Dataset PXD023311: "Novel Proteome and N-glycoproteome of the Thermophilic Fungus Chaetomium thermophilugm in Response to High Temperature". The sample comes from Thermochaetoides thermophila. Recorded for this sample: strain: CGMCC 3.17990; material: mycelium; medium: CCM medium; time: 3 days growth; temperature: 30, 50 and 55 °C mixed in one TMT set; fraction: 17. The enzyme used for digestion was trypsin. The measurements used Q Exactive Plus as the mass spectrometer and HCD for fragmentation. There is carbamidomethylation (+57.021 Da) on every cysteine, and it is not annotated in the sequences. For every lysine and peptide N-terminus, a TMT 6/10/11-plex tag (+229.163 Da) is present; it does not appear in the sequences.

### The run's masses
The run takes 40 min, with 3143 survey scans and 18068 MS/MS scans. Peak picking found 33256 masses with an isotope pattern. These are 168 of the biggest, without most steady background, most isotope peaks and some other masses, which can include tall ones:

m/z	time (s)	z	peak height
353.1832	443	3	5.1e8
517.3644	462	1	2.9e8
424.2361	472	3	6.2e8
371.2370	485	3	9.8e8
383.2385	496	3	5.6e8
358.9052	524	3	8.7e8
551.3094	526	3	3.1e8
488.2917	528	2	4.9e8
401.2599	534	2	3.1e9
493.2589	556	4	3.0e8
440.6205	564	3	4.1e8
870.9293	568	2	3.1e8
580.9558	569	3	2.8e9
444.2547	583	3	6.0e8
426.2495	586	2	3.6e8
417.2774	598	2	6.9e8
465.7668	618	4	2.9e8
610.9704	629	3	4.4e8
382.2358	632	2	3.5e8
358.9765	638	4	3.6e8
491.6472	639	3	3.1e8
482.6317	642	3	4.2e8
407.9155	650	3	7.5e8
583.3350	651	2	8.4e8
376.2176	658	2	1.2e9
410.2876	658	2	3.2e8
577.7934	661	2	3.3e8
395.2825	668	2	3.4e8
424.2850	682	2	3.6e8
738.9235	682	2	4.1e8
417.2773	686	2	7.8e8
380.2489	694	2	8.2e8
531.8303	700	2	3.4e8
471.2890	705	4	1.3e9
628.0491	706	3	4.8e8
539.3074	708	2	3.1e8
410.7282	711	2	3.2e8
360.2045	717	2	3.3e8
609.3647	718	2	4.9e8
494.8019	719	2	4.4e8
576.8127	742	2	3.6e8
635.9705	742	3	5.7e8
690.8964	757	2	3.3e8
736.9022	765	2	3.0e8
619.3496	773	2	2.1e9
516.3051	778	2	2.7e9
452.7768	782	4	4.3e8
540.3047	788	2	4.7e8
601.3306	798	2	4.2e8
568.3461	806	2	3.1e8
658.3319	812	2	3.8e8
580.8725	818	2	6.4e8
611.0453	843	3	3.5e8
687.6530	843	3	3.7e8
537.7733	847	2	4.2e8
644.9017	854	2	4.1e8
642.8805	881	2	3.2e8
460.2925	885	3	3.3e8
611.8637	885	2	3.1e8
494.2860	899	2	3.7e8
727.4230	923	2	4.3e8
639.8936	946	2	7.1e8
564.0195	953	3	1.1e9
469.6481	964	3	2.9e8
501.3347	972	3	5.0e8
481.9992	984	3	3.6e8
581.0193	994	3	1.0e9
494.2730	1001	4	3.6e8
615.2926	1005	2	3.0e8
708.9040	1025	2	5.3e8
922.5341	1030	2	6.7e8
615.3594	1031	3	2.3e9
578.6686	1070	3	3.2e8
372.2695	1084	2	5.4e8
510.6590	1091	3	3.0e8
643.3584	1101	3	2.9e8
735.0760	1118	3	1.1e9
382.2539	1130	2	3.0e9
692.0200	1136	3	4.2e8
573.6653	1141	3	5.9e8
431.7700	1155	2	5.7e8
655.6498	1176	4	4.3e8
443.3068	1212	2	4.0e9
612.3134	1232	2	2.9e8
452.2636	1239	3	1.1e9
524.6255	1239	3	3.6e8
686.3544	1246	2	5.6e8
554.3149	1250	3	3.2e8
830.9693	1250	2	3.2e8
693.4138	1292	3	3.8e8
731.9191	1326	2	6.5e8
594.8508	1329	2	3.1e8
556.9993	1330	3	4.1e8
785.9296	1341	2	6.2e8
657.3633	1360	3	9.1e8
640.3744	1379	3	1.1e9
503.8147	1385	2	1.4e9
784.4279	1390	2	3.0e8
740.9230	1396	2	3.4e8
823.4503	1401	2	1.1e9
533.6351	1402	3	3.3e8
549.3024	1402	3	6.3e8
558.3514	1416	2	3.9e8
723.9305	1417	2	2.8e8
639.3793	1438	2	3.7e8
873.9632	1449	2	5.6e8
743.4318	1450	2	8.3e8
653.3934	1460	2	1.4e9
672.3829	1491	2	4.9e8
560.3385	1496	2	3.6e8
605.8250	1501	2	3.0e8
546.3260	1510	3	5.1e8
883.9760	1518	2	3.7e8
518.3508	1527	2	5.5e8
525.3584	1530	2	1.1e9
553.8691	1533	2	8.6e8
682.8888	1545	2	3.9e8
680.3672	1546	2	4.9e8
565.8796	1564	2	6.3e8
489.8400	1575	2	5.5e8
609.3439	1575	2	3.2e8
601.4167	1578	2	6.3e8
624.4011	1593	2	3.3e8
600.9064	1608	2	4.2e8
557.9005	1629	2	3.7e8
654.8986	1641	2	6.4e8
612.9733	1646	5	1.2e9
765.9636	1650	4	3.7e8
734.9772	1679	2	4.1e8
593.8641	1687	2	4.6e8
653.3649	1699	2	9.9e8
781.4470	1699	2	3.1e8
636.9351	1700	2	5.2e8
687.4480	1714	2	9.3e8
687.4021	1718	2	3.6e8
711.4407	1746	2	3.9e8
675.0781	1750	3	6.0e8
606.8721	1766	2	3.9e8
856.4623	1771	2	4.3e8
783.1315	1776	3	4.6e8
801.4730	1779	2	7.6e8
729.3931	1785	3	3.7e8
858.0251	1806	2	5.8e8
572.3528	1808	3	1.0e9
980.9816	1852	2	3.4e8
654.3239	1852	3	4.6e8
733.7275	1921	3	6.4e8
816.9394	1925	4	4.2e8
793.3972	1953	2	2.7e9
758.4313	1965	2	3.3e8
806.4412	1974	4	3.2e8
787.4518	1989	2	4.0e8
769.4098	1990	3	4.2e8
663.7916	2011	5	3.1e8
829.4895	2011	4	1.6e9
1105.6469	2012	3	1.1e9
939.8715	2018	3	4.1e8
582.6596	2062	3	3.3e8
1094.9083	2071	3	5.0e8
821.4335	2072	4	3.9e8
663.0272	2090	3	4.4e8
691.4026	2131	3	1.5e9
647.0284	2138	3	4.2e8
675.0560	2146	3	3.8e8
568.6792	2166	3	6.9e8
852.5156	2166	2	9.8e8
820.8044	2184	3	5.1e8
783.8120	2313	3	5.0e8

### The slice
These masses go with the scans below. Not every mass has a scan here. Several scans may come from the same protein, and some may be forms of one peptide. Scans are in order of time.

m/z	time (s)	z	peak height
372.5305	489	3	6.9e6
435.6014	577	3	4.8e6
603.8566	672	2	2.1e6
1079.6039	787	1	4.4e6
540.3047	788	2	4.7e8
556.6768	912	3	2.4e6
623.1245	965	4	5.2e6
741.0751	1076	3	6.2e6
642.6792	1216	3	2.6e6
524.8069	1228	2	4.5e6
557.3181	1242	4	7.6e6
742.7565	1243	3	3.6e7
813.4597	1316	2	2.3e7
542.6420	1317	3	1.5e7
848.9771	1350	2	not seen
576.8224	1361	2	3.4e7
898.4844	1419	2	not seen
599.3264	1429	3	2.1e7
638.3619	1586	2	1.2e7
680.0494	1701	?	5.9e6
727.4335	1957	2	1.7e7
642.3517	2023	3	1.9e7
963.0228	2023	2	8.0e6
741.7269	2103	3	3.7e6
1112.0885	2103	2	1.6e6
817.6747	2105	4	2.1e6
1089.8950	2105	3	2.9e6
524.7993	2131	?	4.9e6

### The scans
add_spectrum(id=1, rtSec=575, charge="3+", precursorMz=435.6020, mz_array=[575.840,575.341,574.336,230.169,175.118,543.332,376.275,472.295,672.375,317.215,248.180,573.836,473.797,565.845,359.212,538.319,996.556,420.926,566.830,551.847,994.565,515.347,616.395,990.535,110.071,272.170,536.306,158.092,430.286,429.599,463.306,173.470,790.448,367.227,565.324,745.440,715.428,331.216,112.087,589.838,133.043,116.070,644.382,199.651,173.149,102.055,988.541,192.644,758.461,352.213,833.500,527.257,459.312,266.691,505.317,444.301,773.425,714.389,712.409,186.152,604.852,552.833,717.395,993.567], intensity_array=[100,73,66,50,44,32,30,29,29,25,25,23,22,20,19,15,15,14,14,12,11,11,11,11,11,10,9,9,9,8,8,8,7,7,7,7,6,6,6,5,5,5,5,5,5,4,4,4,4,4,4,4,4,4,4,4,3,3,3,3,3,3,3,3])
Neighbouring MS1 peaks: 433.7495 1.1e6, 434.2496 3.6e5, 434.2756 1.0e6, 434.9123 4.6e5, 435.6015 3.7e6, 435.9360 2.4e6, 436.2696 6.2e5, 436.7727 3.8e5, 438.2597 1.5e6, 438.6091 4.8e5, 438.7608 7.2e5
ID: ELAETKR
Reliability: 0.99
Protein: Pre-mRNA-splicing factor SPF27 (CTHT_0052340, G0SDM8, Chaetomium thermophilum)
Peaks accounted for:
  102.055 immonium E
  112.087 immonium R-NH3
  158.092 y1-NH3+
  175.118 y1+
  230.169 whole tag
  266.691 y2++
  317.215 y3++
  331.216 a1+
  359.212 b1+
  429.599 p-H2O+++
  444.301 a2+
  472.295 b2+
  473.797 y6++
  543.332 b3+
  565.845 b6++
  616.395 y3-NH3+
  644.382 a4+
  672.375 b4+
  745.440 y4-NH3+
  773.425 b5+
  833.500 y5+

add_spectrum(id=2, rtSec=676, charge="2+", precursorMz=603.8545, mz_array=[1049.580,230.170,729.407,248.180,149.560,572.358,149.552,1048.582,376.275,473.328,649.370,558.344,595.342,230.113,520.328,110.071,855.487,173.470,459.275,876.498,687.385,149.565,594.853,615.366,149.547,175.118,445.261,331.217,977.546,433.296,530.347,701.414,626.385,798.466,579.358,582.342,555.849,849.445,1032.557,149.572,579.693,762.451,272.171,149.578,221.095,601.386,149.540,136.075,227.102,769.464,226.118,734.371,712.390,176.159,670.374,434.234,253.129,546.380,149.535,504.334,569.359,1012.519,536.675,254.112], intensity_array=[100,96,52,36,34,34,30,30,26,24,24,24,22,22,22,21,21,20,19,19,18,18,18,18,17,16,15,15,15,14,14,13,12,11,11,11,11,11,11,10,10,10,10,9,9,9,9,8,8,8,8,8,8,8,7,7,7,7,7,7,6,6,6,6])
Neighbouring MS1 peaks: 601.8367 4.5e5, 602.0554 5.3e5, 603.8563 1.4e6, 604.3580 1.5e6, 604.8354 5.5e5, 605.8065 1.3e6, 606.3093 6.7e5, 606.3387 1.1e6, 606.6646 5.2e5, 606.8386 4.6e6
ID: TQDSIGK
Reliability: 0.90
Protein: Peroxisomal hydratase-dehydrogenase-epimerase (CTHT_0039010, G0S3V4, Chaetomium thermophilum)
Peaks accounted for:
  230.170 whole tag
  331.217 b1+
  376.275 y1+
  433.296 y2+
  459.275 b2+
  546.380 y3+
  594.853 p-H2O++
  595.342 p-NH3++
  876.498 y6+

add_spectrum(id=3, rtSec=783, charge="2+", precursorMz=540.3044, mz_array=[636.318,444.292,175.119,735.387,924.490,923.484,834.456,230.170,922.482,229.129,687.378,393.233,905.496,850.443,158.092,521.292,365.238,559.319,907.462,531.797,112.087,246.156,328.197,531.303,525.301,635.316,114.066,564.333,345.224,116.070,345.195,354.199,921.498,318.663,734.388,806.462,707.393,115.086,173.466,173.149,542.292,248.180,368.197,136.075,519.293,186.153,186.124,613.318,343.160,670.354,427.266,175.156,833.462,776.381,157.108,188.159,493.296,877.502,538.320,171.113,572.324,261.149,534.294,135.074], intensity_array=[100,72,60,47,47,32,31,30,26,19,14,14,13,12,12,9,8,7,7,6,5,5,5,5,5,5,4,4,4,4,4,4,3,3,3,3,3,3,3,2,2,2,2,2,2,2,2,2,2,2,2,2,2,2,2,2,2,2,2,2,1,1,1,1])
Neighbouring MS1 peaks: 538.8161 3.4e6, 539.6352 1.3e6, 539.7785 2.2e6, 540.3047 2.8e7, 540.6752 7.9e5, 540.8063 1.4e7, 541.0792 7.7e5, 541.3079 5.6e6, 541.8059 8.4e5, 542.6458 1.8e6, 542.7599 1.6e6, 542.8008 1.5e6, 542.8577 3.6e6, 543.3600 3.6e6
ID: YQDVVAR
Reliability: 0.99
Protein: 60S ribosomal protein L16-like protein (CTHT_0068840, G0SH61, Chaetomium thermophilum)
Peaks accounted for:
  112.087 immonium R-NH3
  136.075 immonium Y
  157.108 y1-H2O+
  158.092 y1-NH3+
  171.113 VA internal
  175.119 y1+
  229.129 y2-NH3+
  230.170 whole tag
  246.156 y2+
  328.197 y3-NH3+
  343.160 QDV internal
  345.224 y3+
  365.238 a1+
  393.233 b1+
  427.266 y4-NH3+
  444.292 y4+
  493.296 a2+
  521.292 b2+
  531.303 p-H2O++
  531.797 p-NH3++
  542.292 y5-NH3+
  559.319 y5+
  636.318 b3+
  670.354 y6-NH3+
  687.378 y6+
  707.393 a4+
  735.387 b4+
  806.462 a5+
  834.456 b5+
  877.502 a6+
  905.496 b6+

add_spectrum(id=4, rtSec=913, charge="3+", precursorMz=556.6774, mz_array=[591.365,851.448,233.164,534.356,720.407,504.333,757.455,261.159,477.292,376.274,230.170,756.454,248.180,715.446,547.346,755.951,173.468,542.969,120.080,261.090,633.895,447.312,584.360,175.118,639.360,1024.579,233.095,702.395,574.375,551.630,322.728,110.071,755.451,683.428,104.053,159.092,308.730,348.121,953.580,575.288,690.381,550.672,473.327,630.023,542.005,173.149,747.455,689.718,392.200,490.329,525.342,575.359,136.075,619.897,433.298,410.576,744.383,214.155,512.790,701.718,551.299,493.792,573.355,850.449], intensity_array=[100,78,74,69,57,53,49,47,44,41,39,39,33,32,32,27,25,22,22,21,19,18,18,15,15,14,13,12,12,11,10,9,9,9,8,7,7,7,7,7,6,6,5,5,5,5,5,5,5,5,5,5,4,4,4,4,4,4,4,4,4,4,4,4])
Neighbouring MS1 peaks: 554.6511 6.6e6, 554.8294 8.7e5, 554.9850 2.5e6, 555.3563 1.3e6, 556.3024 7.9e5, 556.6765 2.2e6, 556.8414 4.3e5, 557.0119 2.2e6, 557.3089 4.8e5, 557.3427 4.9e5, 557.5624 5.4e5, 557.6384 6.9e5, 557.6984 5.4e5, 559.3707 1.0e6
ID: GKPPDLTVVQR
Reliability: 0.98
Protein: DUF1917-domain-containing protein (CTHT_0048390, G0SB00, Chaetomium thermophilum)
Peaks accounted for:
  175.118 y1+
  230.170 whole tag
  322.728 b2++
  477.292 b5++
  512.790 y9++
  550.672 p-H2O+++
  575.359 b7-H2O++
  584.360 b7++
  633.895 b8++
  683.428 b9++
  715.446 y6+
  747.455 b10++
  953.580 b5+
  1024.579 y9+

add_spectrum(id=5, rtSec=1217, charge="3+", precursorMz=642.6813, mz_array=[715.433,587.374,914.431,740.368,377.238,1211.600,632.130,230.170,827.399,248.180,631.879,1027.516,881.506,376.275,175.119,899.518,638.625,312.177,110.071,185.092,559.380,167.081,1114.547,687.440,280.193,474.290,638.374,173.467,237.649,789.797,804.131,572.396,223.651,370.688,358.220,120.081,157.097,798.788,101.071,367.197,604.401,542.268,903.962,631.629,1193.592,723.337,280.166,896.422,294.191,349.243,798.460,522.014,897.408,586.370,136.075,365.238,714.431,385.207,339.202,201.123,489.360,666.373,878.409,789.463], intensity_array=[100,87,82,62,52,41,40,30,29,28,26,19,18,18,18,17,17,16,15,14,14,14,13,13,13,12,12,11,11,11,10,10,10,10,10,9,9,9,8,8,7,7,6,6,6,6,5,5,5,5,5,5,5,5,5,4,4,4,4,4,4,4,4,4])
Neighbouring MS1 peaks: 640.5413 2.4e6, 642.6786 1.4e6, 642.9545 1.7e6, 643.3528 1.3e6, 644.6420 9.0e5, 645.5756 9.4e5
ID: FPIQPSISSPTTEHR
Reliability: 0.99
Protein: Putative rho-GTPase-activating protein (CTHT_0029220, G0S834, Chaetomium thermophilum)
Peaks accounted for:
  101.071 immonium Q
  110.071 immonium H
  120.081 immonium F
  157.097 PS-CO internal
  167.081 PS-H2O internal
  175.119 y1+
  185.092 PS internal
  201.123 SI internal
  230.170 whole tag
  312.177 y2+
  339.202 PIQ internal
  349.243 a1+
  370.688 y6++
  377.238 b1+
  385.207 PSIS internal
  474.290 b2+
  542.268 y4+
  559.380 a3+
  587.374 b3+
  687.440 a4+
  715.433 b4+
  723.337 y6-NH3+
  740.368 y6+
  827.399 y7+
  881.506 b6-H2O+
  896.422 y8-H2O+
  897.408 y8-NH3+
  899.518 b6+
  914.431 y8+
  1027.516 y9+
  1114.547 y10+
  1193.592 y11-H2O+
  1211.600 y11+

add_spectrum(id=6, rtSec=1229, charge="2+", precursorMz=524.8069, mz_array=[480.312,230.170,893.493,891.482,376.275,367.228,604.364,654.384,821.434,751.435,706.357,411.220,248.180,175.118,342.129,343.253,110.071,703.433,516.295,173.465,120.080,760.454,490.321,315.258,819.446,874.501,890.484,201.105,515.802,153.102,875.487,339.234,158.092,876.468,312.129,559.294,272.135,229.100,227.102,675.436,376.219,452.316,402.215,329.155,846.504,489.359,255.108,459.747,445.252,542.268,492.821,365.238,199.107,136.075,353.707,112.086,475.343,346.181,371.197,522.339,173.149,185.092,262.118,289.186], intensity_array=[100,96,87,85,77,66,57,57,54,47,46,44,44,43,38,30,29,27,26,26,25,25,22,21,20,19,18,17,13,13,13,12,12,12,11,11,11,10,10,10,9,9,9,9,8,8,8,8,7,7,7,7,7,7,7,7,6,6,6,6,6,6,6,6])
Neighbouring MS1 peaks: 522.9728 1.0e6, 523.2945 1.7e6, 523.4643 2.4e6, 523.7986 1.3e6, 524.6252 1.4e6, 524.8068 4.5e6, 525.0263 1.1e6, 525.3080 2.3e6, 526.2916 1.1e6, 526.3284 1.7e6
ID: IFNVGNR
Reliability: 0.99
Protein: 6-phosphofructo-2-kinase 1-like protein (CTHT_0008350, G0S011, Chaetomium thermophilum)
Peaks accounted for:
  112.086 immonium R-NH3
  120.080 immonium F
  158.092 y1-NH3+
  175.118 y1+
  230.170 whole tag
  272.135 y2-NH3+
  315.258 a1+
  329.155 y3-NH3+
  343.253 b1+
  346.181 y3+
  445.252 y4+
  490.321 b2+
  515.802 p-H2O++
  516.295 p-NH3++
  542.268 y5-NH3+
  559.294 y5+
  604.364 b3+
  675.436 a4+
  703.433 b4+
  706.357 y6+
  760.454 b5+
  846.504 a6+
  874.501 b6+

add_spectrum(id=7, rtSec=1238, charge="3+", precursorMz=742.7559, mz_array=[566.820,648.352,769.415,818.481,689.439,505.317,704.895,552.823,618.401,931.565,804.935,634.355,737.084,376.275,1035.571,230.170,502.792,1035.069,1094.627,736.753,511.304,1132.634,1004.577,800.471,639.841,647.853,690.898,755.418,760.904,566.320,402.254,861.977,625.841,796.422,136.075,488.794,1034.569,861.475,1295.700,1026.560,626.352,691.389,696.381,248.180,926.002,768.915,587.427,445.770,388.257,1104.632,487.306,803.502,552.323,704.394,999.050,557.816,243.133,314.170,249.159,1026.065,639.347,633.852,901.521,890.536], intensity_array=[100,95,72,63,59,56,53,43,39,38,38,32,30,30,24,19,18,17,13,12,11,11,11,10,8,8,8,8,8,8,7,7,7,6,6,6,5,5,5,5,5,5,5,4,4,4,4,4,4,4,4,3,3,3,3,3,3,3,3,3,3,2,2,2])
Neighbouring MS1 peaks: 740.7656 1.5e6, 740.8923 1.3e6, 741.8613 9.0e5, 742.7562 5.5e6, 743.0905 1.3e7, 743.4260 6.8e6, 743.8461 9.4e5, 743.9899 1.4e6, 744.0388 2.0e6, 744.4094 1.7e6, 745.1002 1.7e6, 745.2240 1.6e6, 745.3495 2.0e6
ID: KSESNQYLEAIEK
Reliability: 0.99
Protein: Peroxisomal hydratase-dehydrogenase-epimerase (CTHT_0039010, G0S3V4, Chaetomium thermophilum)
Peaks accounted for:
  136.075 immonium Y
  230.170 whole tag
  243.133 LE internal
  314.170 LEA internal
  376.275 y1+
  402.254 b3++
  445.770 b4++
  487.306 y2-H2O+
  502.792 b5++
  505.317 y2+
  557.816 b6-H2O++
  566.820 b6++
  587.427 b1+
  618.401 y3+
  639.347 b7-H2O++
  639.841 b7-NH3++
  648.352 b7++
  689.439 y4+
  696.381 b8-NH3++
  704.895 b8++
  736.753 p-H2O+++
  737.084 p-NH3+++
  760.904 b9-NH3++
  769.415 b9++
  796.422 b10-NH3++
  800.471 y5-H2O+
  803.502 b3+
  804.935 b10++
  818.481 y5+
  861.475 b11++
  861.977 b11++ isotope
  890.536 b4+
  926.002 b12++
  931.565 y6+
  1004.577 b5+
  1094.627 y7+
  1132.634 b6+
  1295.700 b7+

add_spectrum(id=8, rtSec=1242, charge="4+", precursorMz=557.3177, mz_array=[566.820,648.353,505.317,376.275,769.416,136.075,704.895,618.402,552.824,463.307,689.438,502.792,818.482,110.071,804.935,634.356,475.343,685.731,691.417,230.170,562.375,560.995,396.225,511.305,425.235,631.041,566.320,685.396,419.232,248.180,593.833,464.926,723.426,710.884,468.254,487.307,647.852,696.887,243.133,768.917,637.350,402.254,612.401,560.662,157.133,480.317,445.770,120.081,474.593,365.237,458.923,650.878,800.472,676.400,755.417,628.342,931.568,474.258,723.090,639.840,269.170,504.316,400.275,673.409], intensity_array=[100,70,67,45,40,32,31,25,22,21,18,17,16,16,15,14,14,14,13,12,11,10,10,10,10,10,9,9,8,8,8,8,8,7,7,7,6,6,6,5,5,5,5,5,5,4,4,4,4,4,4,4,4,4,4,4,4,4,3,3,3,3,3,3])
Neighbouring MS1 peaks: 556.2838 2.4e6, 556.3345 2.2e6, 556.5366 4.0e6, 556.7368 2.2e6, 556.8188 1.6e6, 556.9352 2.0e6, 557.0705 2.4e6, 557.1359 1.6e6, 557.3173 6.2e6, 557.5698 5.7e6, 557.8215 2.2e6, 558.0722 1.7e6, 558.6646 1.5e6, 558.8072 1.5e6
The same neutral mass as scan 7, in a different charge state and at about the same time. The peaks in common include that scan's b9++, b10++, y1+, y2+, y3+, y4+, y5+ and y6+.
ID: KSESNQYLEAIEK
Reliability: 0.99
Protein: Peroxisomal hydratase-dehydrogenase-epimerase (CTHT_0039010, G0S3V4, Chaetomium thermophilum)
Peaks accounted for:
  136.075 immonium Y
  230.170 whole tag
  243.133 LE internal
  376.275 y1+
  402.254 b3++
  445.770 b4++
  487.307 y2-H2O+
  502.792 b5++
  505.317 y2+
  566.820 b6++
  618.402 y3+
  639.840 b7-NH3++
  648.353 b7++
  689.438 y4+
  704.895 b8++
  769.416 b9++
  800.472 y5-H2O+
  804.935 b10++
  818.482 y5+
  931.568 y6+

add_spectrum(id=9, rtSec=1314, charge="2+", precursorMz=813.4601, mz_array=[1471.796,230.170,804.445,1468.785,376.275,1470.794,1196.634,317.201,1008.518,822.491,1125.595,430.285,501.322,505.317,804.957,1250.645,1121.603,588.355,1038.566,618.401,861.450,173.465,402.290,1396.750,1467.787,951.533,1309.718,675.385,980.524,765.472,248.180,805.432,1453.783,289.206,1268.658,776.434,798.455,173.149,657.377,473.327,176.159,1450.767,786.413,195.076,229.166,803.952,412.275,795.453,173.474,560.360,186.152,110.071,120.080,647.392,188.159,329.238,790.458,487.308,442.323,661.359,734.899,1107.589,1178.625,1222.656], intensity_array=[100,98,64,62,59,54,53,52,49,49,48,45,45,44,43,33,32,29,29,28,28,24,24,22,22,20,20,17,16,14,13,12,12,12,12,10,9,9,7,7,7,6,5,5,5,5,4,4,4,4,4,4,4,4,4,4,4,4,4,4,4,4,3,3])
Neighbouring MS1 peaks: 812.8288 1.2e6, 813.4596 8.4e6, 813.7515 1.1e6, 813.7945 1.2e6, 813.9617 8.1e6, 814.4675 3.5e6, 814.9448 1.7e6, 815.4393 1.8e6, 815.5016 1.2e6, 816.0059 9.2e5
ID: SIASSEGFIEK
Reliability: 0.99
Protein: Putative rho-GTPase-activating protein (CTHT_0029220, G0S834, Chaetomium thermophilum)
Peaks accounted for:
  120.080 immonium F
  230.170 whole tag
  289.206 a1+
  317.201 b1+
  376.275 y1+
  402.290 a2+
  412.275 b2-H2O+
  430.285 b2+
  473.327 a3+
  487.308 y2-H2O+
  501.322 b3+
  505.317 y2+
  560.360 a4+
  588.355 b4+
  618.401 y3+
  647.392 a5+
  657.377 b5-H2O+
  675.385 b5+
  765.472 y4+
  786.413 b6-H2O+
  822.491 y5+
  861.450 b7+
  951.533 y6+
  980.524 a8+
  1008.518 b8+
  1038.566 y7+
  1107.589 y8-H2O+
  1121.603 b9+
  1125.595 y8+
  1178.625 y9-H2O+
  1196.634 y9+
  1222.656 a10+
  1250.645 b10+
  1309.718 y10+

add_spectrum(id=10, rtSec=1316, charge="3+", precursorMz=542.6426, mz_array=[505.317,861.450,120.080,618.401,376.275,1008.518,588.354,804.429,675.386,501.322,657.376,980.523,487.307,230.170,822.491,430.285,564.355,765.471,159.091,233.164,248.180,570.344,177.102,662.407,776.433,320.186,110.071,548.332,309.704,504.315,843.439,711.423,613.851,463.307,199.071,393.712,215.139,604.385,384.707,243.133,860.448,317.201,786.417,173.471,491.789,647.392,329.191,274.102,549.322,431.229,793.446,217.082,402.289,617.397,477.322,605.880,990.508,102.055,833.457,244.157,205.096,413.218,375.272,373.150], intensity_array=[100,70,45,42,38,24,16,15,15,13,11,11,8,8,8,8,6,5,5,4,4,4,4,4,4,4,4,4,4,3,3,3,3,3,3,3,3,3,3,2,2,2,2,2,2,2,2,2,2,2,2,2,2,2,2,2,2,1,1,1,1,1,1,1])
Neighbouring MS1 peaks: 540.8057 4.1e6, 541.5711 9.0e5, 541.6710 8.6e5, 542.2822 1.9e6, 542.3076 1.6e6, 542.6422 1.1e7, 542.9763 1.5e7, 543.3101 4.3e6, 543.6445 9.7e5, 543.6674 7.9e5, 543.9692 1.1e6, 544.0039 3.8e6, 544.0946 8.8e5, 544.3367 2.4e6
The same neutral mass as scan 9, at another charge and at about the same time. The peaks in common include scan 9's b5+, b7+, b8+, y1+, y2+, y3+, y4+ and y5+.
ID: SIASSEGFIEK
Reliability: 0.99
Protein: Putative rho-GTPase-activating protein (CTHT_0029220, G0S834, Chaetomium thermophilum)
Peaks accounted for:
  102.055 immonium E
  120.080 immonium F
  177.102 GF-CO internal
  199.071 SE-H2O internal
  205.096 GF internal
  215.139 IE-CO internal
  217.082 SE internal
  230.170 whole tag
  243.133 IE internal
  244.157 y2-H2O++
  274.102 SEG internal
  309.704 y3++
  317.201 b1+
  376.275 y1+
  402.289 a2+
  430.285 b2+
  487.307 y2-H2O+
  501.322 b3+
  505.317 y2+
  570.344 b4-H2O+
  588.354 b4+
  618.401 y3+
  647.392 a5+
  657.376 b5-H2O+
  675.386 b5+
  765.471 y4+
  776.433 a6+
  786.417 b6-H2O+
  804.429 b6+
  822.491 y5+
  833.457 a7+
  843.439 b7-H2O+
  861.450 b7+
  980.523 a8+
  990.508 b8-H2O+
  1008.518 b8+

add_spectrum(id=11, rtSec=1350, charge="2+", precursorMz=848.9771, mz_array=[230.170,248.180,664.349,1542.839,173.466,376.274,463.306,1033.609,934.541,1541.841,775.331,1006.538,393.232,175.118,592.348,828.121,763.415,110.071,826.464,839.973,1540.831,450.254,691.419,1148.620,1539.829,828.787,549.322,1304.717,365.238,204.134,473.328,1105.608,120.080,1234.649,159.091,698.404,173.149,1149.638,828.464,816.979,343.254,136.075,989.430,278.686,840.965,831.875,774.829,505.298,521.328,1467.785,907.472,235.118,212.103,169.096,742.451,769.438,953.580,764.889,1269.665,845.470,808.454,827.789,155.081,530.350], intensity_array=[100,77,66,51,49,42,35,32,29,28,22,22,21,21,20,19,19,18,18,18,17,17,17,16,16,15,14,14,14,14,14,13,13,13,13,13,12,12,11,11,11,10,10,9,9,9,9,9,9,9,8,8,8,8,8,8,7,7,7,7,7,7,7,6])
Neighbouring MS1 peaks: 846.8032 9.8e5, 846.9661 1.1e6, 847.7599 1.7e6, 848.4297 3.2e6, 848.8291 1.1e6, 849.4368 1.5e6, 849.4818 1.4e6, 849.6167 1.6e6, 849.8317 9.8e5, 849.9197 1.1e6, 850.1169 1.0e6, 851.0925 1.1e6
ID: YGVDVSGVVESK
Reliability: 0.99
Protein: Ribokinase (CTHT_0030580, G0S3T6, Chaetomium thermophilum)
Peaks accounted for:
  136.075 immonium Y
  230.170 whole tag
  365.238 a1+
  376.274 y1+
  393.232 b1+
  450.254 b2+
  463.306 y2+
  521.328 a3+
  549.322 b3+
  592.348 y3+
  664.349 b4+
  691.419 y4+
  763.415 b5+
  839.973 p-H2O++
  907.472 b7+
  934.541 y7+
  1006.538 b8+
  1033.609 y8+
  1105.608 b9+
  1234.649 b10+
  1304.717 y11+

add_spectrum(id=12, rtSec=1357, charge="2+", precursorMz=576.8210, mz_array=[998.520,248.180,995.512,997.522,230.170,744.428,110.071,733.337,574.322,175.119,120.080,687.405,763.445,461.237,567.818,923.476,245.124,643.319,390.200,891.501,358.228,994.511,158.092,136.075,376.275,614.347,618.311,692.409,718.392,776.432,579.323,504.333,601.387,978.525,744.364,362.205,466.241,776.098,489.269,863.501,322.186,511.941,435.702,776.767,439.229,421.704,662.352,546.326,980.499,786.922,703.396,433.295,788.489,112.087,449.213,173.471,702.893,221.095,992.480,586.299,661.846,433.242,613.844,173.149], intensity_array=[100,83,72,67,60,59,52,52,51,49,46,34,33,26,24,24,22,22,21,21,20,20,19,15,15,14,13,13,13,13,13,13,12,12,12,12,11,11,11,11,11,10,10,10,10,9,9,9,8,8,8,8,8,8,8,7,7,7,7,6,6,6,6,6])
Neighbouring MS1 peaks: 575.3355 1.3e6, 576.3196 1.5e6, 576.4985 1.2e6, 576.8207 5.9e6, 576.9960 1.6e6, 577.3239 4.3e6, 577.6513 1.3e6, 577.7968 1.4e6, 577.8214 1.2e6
ID: CAILGFSR
Reliability: 0.99
Protein: Peroxisomal hydratase-dehydrogenase-epimerase (CTHT_0039010, G0S3V4, Chaetomium thermophilum)
Peaks accounted for:
  112.087 immonium R-NH3
  120.080 immonium F
  158.092 y1-NH3+
  175.119 y1+
  230.170 whole tag
  245.124 y2-NH3+
  362.205 a1+
  390.200 b1+
  433.242 a2+
  449.213 y4-NH3+
  461.237 b2+
  466.241 y4+
  546.326 a3+
  567.818 p-H2O++
  574.322 b3+
  579.323 y5+
  687.405 b4+
  692.409 y6+
  744.428 b5+
  763.445 y7+
  863.501 a6+
  891.501 b6+
  978.525 b7+

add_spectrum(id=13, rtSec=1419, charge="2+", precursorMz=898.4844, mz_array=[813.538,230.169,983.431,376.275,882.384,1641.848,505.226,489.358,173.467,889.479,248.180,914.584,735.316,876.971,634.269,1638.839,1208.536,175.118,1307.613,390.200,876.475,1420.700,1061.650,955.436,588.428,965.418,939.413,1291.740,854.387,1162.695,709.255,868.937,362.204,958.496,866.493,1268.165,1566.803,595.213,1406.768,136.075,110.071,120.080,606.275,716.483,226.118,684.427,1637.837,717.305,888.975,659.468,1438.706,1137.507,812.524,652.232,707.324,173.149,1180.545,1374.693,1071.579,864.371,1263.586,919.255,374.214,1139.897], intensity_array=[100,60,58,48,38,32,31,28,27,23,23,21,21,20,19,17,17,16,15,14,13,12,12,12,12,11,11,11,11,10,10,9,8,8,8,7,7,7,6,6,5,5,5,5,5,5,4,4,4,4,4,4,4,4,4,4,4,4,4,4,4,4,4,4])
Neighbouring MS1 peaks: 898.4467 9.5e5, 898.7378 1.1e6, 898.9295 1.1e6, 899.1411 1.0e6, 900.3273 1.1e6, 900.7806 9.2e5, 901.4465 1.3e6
ID: CDETFTPGAVLK
Reliability: 0.99
Protein: Peroxisomal hydratase-dehydrogenase-epimerase (CTHT_0039010, G0S3V4, Chaetomium thermophilum)
Peaks accounted for:
  120.080 immonium F
  226.118 PGA internal
  230.169 whole tag
  362.204 a1+
  376.275 y1+
  390.200 b1+
  489.358 y2+
  505.226 b2+
  588.428 y3+
  606.275 a3+
  634.269 b3+
  659.468 y4+
  707.324 a4+
  716.483 y5+
  717.305 b4-H2O+
  735.316 b4+
  813.538 y6+
  854.387 a5+
  864.371 b5-H2O+
  882.384 b5+
  889.479 p-H2O++
  914.584 y7+
  955.436 a6+
  965.418 b6-H2O+
  983.431 b6+
  1061.650 y8+
  1137.507 b8+
  1162.695 y9+
  1180.545 a9+
  1208.536 b9+
  1291.740 y10+
  1307.613 b10+
  1406.768 y11+
  1420.700 b11+

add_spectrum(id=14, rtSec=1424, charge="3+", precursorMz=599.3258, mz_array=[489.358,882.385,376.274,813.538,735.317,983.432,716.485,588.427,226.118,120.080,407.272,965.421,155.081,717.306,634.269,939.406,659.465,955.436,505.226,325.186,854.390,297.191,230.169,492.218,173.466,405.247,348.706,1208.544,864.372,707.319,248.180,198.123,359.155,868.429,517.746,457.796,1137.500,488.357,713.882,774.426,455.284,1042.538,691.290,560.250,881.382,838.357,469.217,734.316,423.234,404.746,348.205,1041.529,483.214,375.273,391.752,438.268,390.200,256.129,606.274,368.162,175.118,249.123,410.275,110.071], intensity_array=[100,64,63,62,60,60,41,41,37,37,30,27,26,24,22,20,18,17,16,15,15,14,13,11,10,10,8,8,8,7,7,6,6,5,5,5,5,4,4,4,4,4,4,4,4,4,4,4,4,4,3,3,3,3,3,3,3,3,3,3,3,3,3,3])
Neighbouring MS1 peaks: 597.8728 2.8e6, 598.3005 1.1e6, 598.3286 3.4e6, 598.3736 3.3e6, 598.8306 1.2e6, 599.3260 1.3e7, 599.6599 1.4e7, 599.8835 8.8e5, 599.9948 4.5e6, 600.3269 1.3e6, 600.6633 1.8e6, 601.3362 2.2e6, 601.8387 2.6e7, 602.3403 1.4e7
The same neutral mass as scan 13, in a different charge state and at about the same time. Recurring here: scan 13's b8+, b9+, y1+, y2+, y3+, y4+, y5+ and y6+.
ID: CDETFTPGAVLK
Reliability: 0.99
Protein: Peroxisomal hydratase-dehydrogenase-epimerase (CTHT_0039010, G0S3V4, Chaetomium thermophilum)
Peaks accounted for:
  120.080 immonium F
  155.081 PG internal
  226.118 PGA internal
  230.169 whole tag
  249.123 TF internal
  256.129 TPG internal
  325.186 PGAV internal
  376.274 y1+
  390.200 b1+
  407.272 y6++
  438.268 PGAVL internal
  457.796 y7++
  489.358 y2+
  505.226 b2+
  588.427 y3+
  606.274 a3+
  634.269 b3+
  659.465 y4+
  707.319 a4+
  716.485 y5+
  717.306 b4-H2O+
  735.317 b4+
  813.538 y6+
  854.390 a5+
  864.372 b5-H2O+
  882.385 b5+
  955.436 a6+
  965.421 b6-H2O+
  983.432 b6+
  1137.500 b8+
  1208.544 b9+

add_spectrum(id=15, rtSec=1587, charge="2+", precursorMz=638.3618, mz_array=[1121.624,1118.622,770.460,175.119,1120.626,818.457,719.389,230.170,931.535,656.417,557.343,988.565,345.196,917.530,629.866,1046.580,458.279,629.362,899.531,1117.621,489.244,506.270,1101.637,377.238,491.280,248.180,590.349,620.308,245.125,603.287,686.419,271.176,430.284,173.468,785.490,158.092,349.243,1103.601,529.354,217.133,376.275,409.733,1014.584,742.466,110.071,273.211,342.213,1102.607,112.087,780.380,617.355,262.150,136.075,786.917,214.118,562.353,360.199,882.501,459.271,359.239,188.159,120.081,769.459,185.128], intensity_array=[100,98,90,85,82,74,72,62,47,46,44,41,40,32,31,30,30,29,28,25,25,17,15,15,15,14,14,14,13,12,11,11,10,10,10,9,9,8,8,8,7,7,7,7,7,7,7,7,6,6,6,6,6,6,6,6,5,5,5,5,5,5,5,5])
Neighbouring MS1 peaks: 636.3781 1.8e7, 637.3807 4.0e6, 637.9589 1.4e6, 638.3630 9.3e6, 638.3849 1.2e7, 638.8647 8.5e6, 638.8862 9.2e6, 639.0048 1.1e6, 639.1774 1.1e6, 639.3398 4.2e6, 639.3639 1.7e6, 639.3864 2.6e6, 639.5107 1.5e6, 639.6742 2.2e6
ID: DLVVNPFSR
Reliability: 0.90
Protein: Putative rho-GTPase-activating protein (CTHT_0029220, G0S834, Chaetomium thermophilum)
Peaks accounted for:
  112.087 immonium R-NH3
  120.081 immonium F
  158.092 y1-NH3+
  175.119 y1+
  214.118 VN internal
  230.170 whole tag
  245.125 y2-NH3+
  262.150 y2+
  345.196 b1+
  360.199 y6++
  409.733 y7++
  430.284 a2+
  458.279 b2+
  489.244 y4-NH3+
  506.270 y4+
  529.354 a3+
  557.343 b3+
  603.287 y5-NH3+
  620.308 y5+
  629.362 p-H2O++
  629.866 p-H2O++ isotope
  656.417 b4+
  719.389 y6+
  742.466 a5+
  770.460 b5+
  818.457 y7+
  931.535 y8+
  1014.584 b7+

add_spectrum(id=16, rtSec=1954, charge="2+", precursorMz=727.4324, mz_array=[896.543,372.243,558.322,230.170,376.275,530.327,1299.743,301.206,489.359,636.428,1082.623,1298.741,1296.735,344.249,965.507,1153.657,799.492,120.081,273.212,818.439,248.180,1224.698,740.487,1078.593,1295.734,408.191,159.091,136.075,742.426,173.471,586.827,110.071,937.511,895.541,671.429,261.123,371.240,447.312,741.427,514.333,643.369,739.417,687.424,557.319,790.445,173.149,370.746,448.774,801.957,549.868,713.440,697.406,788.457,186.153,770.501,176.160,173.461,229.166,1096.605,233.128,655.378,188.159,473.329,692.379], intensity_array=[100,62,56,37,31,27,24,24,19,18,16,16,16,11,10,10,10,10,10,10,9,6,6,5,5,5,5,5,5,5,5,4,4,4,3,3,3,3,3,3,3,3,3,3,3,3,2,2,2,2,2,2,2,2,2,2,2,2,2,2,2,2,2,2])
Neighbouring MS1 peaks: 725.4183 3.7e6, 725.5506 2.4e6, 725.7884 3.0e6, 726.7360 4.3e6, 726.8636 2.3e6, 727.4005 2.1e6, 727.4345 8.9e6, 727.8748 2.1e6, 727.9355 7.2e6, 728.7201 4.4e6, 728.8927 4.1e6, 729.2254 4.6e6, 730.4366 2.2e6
ID: AAWPYFLK
Reliability: 0.99
Protein: Peroxisomal hydratase-dehydrogenase-epimerase (CTHT_0039010, G0S3V4, Chaetomium thermophilum)
Peaks accounted for:
  120.081 immonium F
  136.075 immonium Y
  159.091 immonium W
  230.170 whole tag
  233.128 PY-CO internal
  261.123 PY internal
  273.212 a1+
  301.206 b1+
  344.249 a2+
  372.243 b2+
  376.275 y1+
  408.191 PYF internal
  448.774 y5++
  489.359 y2+
  530.327 a3+
  558.322 b3+
  636.428 y3+
  655.378 b4+
  790.445 a5+
  799.492 y4+
  818.439 b5+
  896.543 y5+
  937.511 a6+
  965.507 b6+
  1078.593 b7+
  1082.623 y6+
  1153.657 y7+

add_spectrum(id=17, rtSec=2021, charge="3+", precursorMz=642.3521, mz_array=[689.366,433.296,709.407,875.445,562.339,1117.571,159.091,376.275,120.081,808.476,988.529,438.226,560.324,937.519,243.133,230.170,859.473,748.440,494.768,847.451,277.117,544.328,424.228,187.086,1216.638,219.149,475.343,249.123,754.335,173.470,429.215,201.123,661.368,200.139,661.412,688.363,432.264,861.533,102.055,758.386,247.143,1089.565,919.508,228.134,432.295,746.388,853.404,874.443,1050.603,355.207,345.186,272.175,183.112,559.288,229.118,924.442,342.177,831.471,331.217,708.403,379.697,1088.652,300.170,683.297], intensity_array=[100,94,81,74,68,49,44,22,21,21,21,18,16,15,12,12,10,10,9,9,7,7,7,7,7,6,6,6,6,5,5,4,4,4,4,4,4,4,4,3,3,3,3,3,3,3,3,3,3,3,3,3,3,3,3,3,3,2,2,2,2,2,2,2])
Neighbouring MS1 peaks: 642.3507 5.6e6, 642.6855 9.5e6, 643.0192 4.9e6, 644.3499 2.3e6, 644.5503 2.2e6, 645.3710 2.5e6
ID: TTQEWLEVFEGK
Reliability: 0.99
Protein: PHD-type domain-containing protein (CTHT_0034950, G0S6H6, Chaetomium thermophilum)
Peaks accounted for:
  102.055 immonium E
  120.081 immonium F
  159.091 immonium W
  201.123 EV-CO internal
  219.149 VF-CO internal
  229.118 EV internal
  230.170 whole tag
  243.133 LE internal
  247.143 VF internal
  249.123 FE-CO internal
  272.175 WL-CO internal
  277.117 FE internal
  300.170 WL internal
  331.217 b1+
  355.207 y4++
  376.275 y1+
  429.215 EWL internal
  432.264 b2+
  433.296 y2+
  544.328 y3-H2O+
  560.324 b3+
  562.339 y3+
  661.368 a4+
  689.366 b4+
  709.407 y4+
  808.476 y5+
  847.451 a5+
  875.445 b5+
  919.508 y6-H2O+
  937.519 y6+
  988.529 b6+
  1050.603 y7+
  1117.571 b7+
  1216.638 b8+

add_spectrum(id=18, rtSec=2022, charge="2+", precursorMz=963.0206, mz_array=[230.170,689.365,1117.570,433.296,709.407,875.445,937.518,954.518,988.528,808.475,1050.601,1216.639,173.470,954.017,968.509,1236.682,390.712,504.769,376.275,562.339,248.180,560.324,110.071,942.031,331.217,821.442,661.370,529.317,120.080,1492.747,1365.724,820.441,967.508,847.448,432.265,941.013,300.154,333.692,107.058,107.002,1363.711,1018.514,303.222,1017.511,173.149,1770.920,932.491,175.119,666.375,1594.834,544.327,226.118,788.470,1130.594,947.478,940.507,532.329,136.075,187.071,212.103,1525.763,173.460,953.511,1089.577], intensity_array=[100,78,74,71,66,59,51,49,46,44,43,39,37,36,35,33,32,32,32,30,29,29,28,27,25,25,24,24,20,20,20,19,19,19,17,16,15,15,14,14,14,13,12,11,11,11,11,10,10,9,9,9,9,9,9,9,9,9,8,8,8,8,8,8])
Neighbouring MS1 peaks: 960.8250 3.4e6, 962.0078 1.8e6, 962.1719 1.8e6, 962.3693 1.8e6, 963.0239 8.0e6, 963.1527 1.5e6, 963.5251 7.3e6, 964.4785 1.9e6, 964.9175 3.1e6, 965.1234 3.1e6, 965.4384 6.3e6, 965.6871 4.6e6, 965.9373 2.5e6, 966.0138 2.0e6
Same neutral mass as scan 17, at another charge and at about the same time. Recurring here: that scan's b8+, y1+, y2+, y3+, y4+, y5+, y6+ and y7+.
ID: TTQEWLEVFEGK
Reliability: 0.99
Protein: PHD-type domain-containing protein (CTHT_0034950, G0S6H6, Chaetomium thermophilum)
Peaks accounted for:
  120.080 immonium F
  187.071 EG internal
  230.170 whole tag
  303.222 a1+
  331.217 b1+
  376.275 y1+
  432.265 b2+
  433.296 y2+
  532.329 a3+
  544.327 y3-H2O+
  560.324 b3+
  562.339 y3+
  661.370 a4+
  689.365 b4+
  709.407 y4+
  808.475 y5+
  847.448 a5+
  875.445 b5+
  937.518 y6+
  954.017 p-H2O++
  954.518 p-NH3++
  988.528 b6+
  1050.601 y7+
  1089.577 a7+
  1117.570 b7+
  1216.639 b8+
  1236.682 y8+
  1363.711 b9+
  1365.724 y9+
  1492.747 b10+
  1594.834 y11+

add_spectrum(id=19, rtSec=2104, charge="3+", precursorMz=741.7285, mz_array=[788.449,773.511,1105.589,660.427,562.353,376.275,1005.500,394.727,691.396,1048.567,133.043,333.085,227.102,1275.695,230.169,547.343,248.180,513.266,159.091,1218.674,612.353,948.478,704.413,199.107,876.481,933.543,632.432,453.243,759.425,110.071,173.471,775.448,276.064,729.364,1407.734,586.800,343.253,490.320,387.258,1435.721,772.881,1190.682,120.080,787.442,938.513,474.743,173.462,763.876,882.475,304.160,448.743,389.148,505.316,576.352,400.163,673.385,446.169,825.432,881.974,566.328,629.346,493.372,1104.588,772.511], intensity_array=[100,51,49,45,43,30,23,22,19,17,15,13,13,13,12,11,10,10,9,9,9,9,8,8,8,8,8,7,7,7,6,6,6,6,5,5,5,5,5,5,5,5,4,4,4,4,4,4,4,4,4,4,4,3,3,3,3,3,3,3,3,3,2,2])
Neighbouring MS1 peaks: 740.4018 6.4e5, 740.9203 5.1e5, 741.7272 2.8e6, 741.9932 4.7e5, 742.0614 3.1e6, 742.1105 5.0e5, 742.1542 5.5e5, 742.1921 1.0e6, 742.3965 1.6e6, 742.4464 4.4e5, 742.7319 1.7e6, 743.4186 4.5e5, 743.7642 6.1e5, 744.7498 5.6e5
ID: LFGILCDGLGCPEWK
Reliability: 0.99
Protein: PHD-type domain-containing protein (CTHT_0034950, G0S6H6, Chaetomium thermophilum)
Peaks accounted for:
  120.080 immonium F
  133.043 immonium C(cam)
  159.091 immonium W
  199.107 PE-CO internal
  227.102 PE internal
  230.169 whole tag
  276.064 CD internal
  333.085 CDG internal
  343.253 b1+
  376.275 y1+
  389.148 LCD internal
  394.727 y4++
  446.169 LCDG internal
  474.743 y5++
  490.320 b2+
  547.343 b3+
  562.353 y2+
  632.432 a4+
  660.427 b4+
  673.385 y3-H2O+
  691.396 y3+
  773.511 b5+
  788.449 y4+
  933.543 b6+
  948.478 y5+
  1005.500 y6+
  1048.567 b7+
  1105.589 b8+
  1190.682 a9+
  1218.674 b9+
  1275.695 b10+
  1407.734 a11+
  1435.721 b11+

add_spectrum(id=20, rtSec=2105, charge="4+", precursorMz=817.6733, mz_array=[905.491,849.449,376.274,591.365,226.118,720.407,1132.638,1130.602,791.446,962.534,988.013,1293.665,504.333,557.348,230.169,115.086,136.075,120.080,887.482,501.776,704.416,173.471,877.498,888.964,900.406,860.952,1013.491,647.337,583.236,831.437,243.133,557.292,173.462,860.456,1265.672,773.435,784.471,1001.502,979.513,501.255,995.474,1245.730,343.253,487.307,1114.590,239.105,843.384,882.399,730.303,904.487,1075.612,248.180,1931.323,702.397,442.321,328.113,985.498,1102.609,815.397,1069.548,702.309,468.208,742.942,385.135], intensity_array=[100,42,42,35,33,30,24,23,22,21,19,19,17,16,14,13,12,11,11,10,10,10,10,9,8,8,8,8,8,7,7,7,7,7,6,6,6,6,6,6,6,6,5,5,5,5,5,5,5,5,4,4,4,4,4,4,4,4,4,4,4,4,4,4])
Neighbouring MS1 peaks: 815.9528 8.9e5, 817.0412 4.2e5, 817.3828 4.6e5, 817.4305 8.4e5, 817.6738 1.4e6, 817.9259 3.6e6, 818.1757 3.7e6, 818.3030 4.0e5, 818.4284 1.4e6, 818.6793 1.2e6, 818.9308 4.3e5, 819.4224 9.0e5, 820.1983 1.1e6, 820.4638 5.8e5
ID: IVDFSNPQYPTGPN(deam)DFLGLLEESQK
Reliability: 0.90
Protein: Peroxisomal hydratase-dehydrogenase-epimerase (CTHT_0039010, G0S3V4, Chaetomium thermophilum)
Peaks accounted for:
  120.080 immonium F
  136.075 immonium Y
  226.118 PQ internal
  230.169 whole tag
  243.133 LE internal
  328.113 PN(deam)D internal
  343.253 b1+
  376.274 y1+
  385.135 GPN(deam)D internal
  442.321 b2+
  468.208 PTGPN(deam) internal
  487.307 y2-NH3+
  504.333 y2+
  557.348 b3+
  583.236 PTGPN(deam)D internal
  591.365 y3+
  702.397 y4-H2O+
  704.416 b4+
  720.407 y4+
  773.435 b5-H2O+
  791.446 b5+
  831.437 y5-H2O+
  849.449 y5+
  860.456 y13++
  860.952 y13++ isotope
  877.498 a6+
  887.482 b6-H2O+
  888.964 y14++
  905.491 b6+
  962.534 y6+
  988.013 y16++
  1069.548 y17++
  1075.612 y7+
  1102.609 a8+
  1130.602 b8+
  1132.638 y8+
  1245.730 y9+
  1265.672 a9+
  1293.665 b9+

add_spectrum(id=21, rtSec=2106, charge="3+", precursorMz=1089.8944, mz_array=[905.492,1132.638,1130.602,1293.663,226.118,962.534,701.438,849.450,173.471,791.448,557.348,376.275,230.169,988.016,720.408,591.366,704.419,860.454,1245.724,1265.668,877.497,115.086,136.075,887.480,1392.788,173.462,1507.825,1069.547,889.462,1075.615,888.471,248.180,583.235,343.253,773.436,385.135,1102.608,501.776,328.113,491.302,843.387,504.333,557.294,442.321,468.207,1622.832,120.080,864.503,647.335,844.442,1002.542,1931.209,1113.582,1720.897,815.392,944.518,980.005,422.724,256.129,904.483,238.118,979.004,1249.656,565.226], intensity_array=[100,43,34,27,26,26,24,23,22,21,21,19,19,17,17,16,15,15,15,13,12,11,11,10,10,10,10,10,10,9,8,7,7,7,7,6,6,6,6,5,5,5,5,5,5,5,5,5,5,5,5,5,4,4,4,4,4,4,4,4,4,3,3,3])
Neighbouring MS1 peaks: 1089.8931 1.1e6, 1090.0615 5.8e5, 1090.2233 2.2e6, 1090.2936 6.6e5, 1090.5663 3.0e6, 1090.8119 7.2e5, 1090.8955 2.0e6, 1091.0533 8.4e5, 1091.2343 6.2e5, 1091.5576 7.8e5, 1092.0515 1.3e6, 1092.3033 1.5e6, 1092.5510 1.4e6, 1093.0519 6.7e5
Same neutral mass as scan 20, in a different charge state and at about the same time. Recurring here: scan 20's y5+, y6+, y7+, y8+, y9+, y13++, y16++ and y17++.
ID: IVDFSNPQYPTGPN(deam)DFLGLLEESQK
Reliability: 0.98
Protein: Peroxisomal hydratase-dehydrogenase-epimerase (CTHT_0039010, G0S3V4, Chaetomium thermophilum)
Peaks accounted for:
  120.080 immonium F
  136.075 immonium Y
  226.118 PQ internal
  230.169 whole tag
  238.118 PTG-H2O internal
  256.129 PTG internal
  328.113 PN(deam)D internal
  343.253 b1+
  376.275 y1+
  385.135 GPN(deam)D internal
  442.321 b2+
  468.207 PTGPN(deam) internal
  504.333 y2+
  557.348 b3+
  583.235 PTGPN(deam)D internal
  591.366 y3+
  704.419 b4+
  720.408 y4+
  773.436 b5-H2O+
  791.448 b5+
  849.450 y5+
  860.454 y13++
  877.497 a6+
  887.480 b6-H2O+
  888.471 b6-NH3+
  905.492 b6+
  944.518 y6-H2O+
  962.534 y6+
  979.004 y16-H2O++
  988.016 y16++
  1002.542 b7+
  1069.547 y17++
  1075.615 y7+
  1102.608 a8+
  1113.582 b8-NH3+
  1130.602 b8+
  1132.638 y8+
  1245.724 y9+
  1265.668 a9+
  1293.663 b9+
  1392.788 y10+
  1507.825 y11+
  1622.832 y12+

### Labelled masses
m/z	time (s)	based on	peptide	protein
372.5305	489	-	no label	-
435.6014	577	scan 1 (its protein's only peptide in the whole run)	ELAETKR	Pre-mRNA-splicing factor SPF27 (G0SDM8) (rests on one peptide)
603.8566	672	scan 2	TQDSIGK	Peroxisomal hydratase-dehydrogenase-epimerase (G0S3V4)
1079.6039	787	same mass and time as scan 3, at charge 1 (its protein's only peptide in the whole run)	YQDVVAR	60S ribosomal protein L16-like protein (G0SH61) (rests on one peptide)
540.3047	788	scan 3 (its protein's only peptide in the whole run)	YQDVVAR	60S ribosomal protein L16-like protein (G0SH61) (rests on one peptide)
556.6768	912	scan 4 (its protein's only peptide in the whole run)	GKPPDLTVVQR	DUF1917-domain-containing protein (G0SB00) (rests on one peptide)
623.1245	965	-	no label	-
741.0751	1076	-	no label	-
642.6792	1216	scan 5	FPIQPSISSPTTEHR	Putative rho-GTPase-activating protein (G0S834)
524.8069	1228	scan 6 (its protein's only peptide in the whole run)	IFNVGNR	6-phosphofructo-2-kinase 1-like protein (G0S011) (rests on one peptide)
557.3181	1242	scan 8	KSESNQYLEAIEK	Peroxisomal hydratase-dehydrogenase-epimerase (G0S3V4)
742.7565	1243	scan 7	KSESNQYLEAIEK	Peroxisomal hydratase-dehydrogenase-epimerase (G0S3V4)
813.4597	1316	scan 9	SIASSEGFIEK	Putative rho-GTPase-activating protein (G0S834)
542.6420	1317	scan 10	SIASSEGFIEK	Putative rho-GTPase-activating protein (G0S834)
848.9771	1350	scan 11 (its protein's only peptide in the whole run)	YGVDVSGVVESK	Ribokinase (G0S3T6) (rests on one peptide)
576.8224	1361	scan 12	CAILGFSR	Peroxisomal hydratase-dehydrogenase-epimerase (G0S3V4)
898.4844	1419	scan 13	CDETFTPGAVLK	Peroxisomal hydratase-dehydrogenase-epimerase (G0S3V4)
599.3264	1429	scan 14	CDETFTPGAVLK	Peroxisomal hydratase-dehydrogenase-epimerase (G0S3V4)
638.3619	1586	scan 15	DLVVNPFSR	Putative rho-GTPase-activating protein (G0S834)
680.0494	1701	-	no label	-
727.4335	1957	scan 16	AAWPYFLK	Peroxisomal hydratase-dehydrogenase-epimerase (G0S3V4)
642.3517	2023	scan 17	TTQEWLEVFEGK	PHD-type domain-containing protein (G0S6H6)
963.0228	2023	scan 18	TTQEWLEVFEGK	PHD-type domain-containing protein (G0S6H6)
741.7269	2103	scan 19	LFGILCDGLGCPEWK	PHD-type domain-containing protein (G0S6H6)
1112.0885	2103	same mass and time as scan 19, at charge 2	LFGILCDGLGCPEWK	PHD-type domain-containing protein (G0S6H6)
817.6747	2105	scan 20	IVDFSNPQYPTGPN(deam)DFLGLLEESQK	Peroxisomal hydratase-dehydrogenase-epimerase (G0S3V4)
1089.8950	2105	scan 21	IVDFSNPQYPTGPN(deam)DFLGLLEESQK	Peroxisomal hydratase-dehydrogenase-epimerase (G0S3V4)
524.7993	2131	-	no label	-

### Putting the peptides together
- Scans 2, 7, 8, 12, 13, 14, 16, 20 and 21: 6 peptides of Peroxisomal hydratase-dehydrogenase-epimerase (CTHT_0039010, G0S3V4, Chaetomium thermophilum). These scans cover residues 259-270, 275-299, 426-433, 462-469, 583-589 and 602-614 of its 892 residues.
- Scans 5, 9, 10 and 15: 3 peptides of Putative rho-GTPase-activating protein (CTHT_0029220, G0S834, Chaetomium thermophilum). These scans cover residues 101-109, 735-749 and 831-841 of its 899 residues.
- Scans 17, 18 and 19: 2 peptides of PHD-type domain-containing protein (CTHT_0034950, G0S6H6, Chaetomium thermophilum). These scans cover residues 299-313 and 343-354 of its 1030 residues.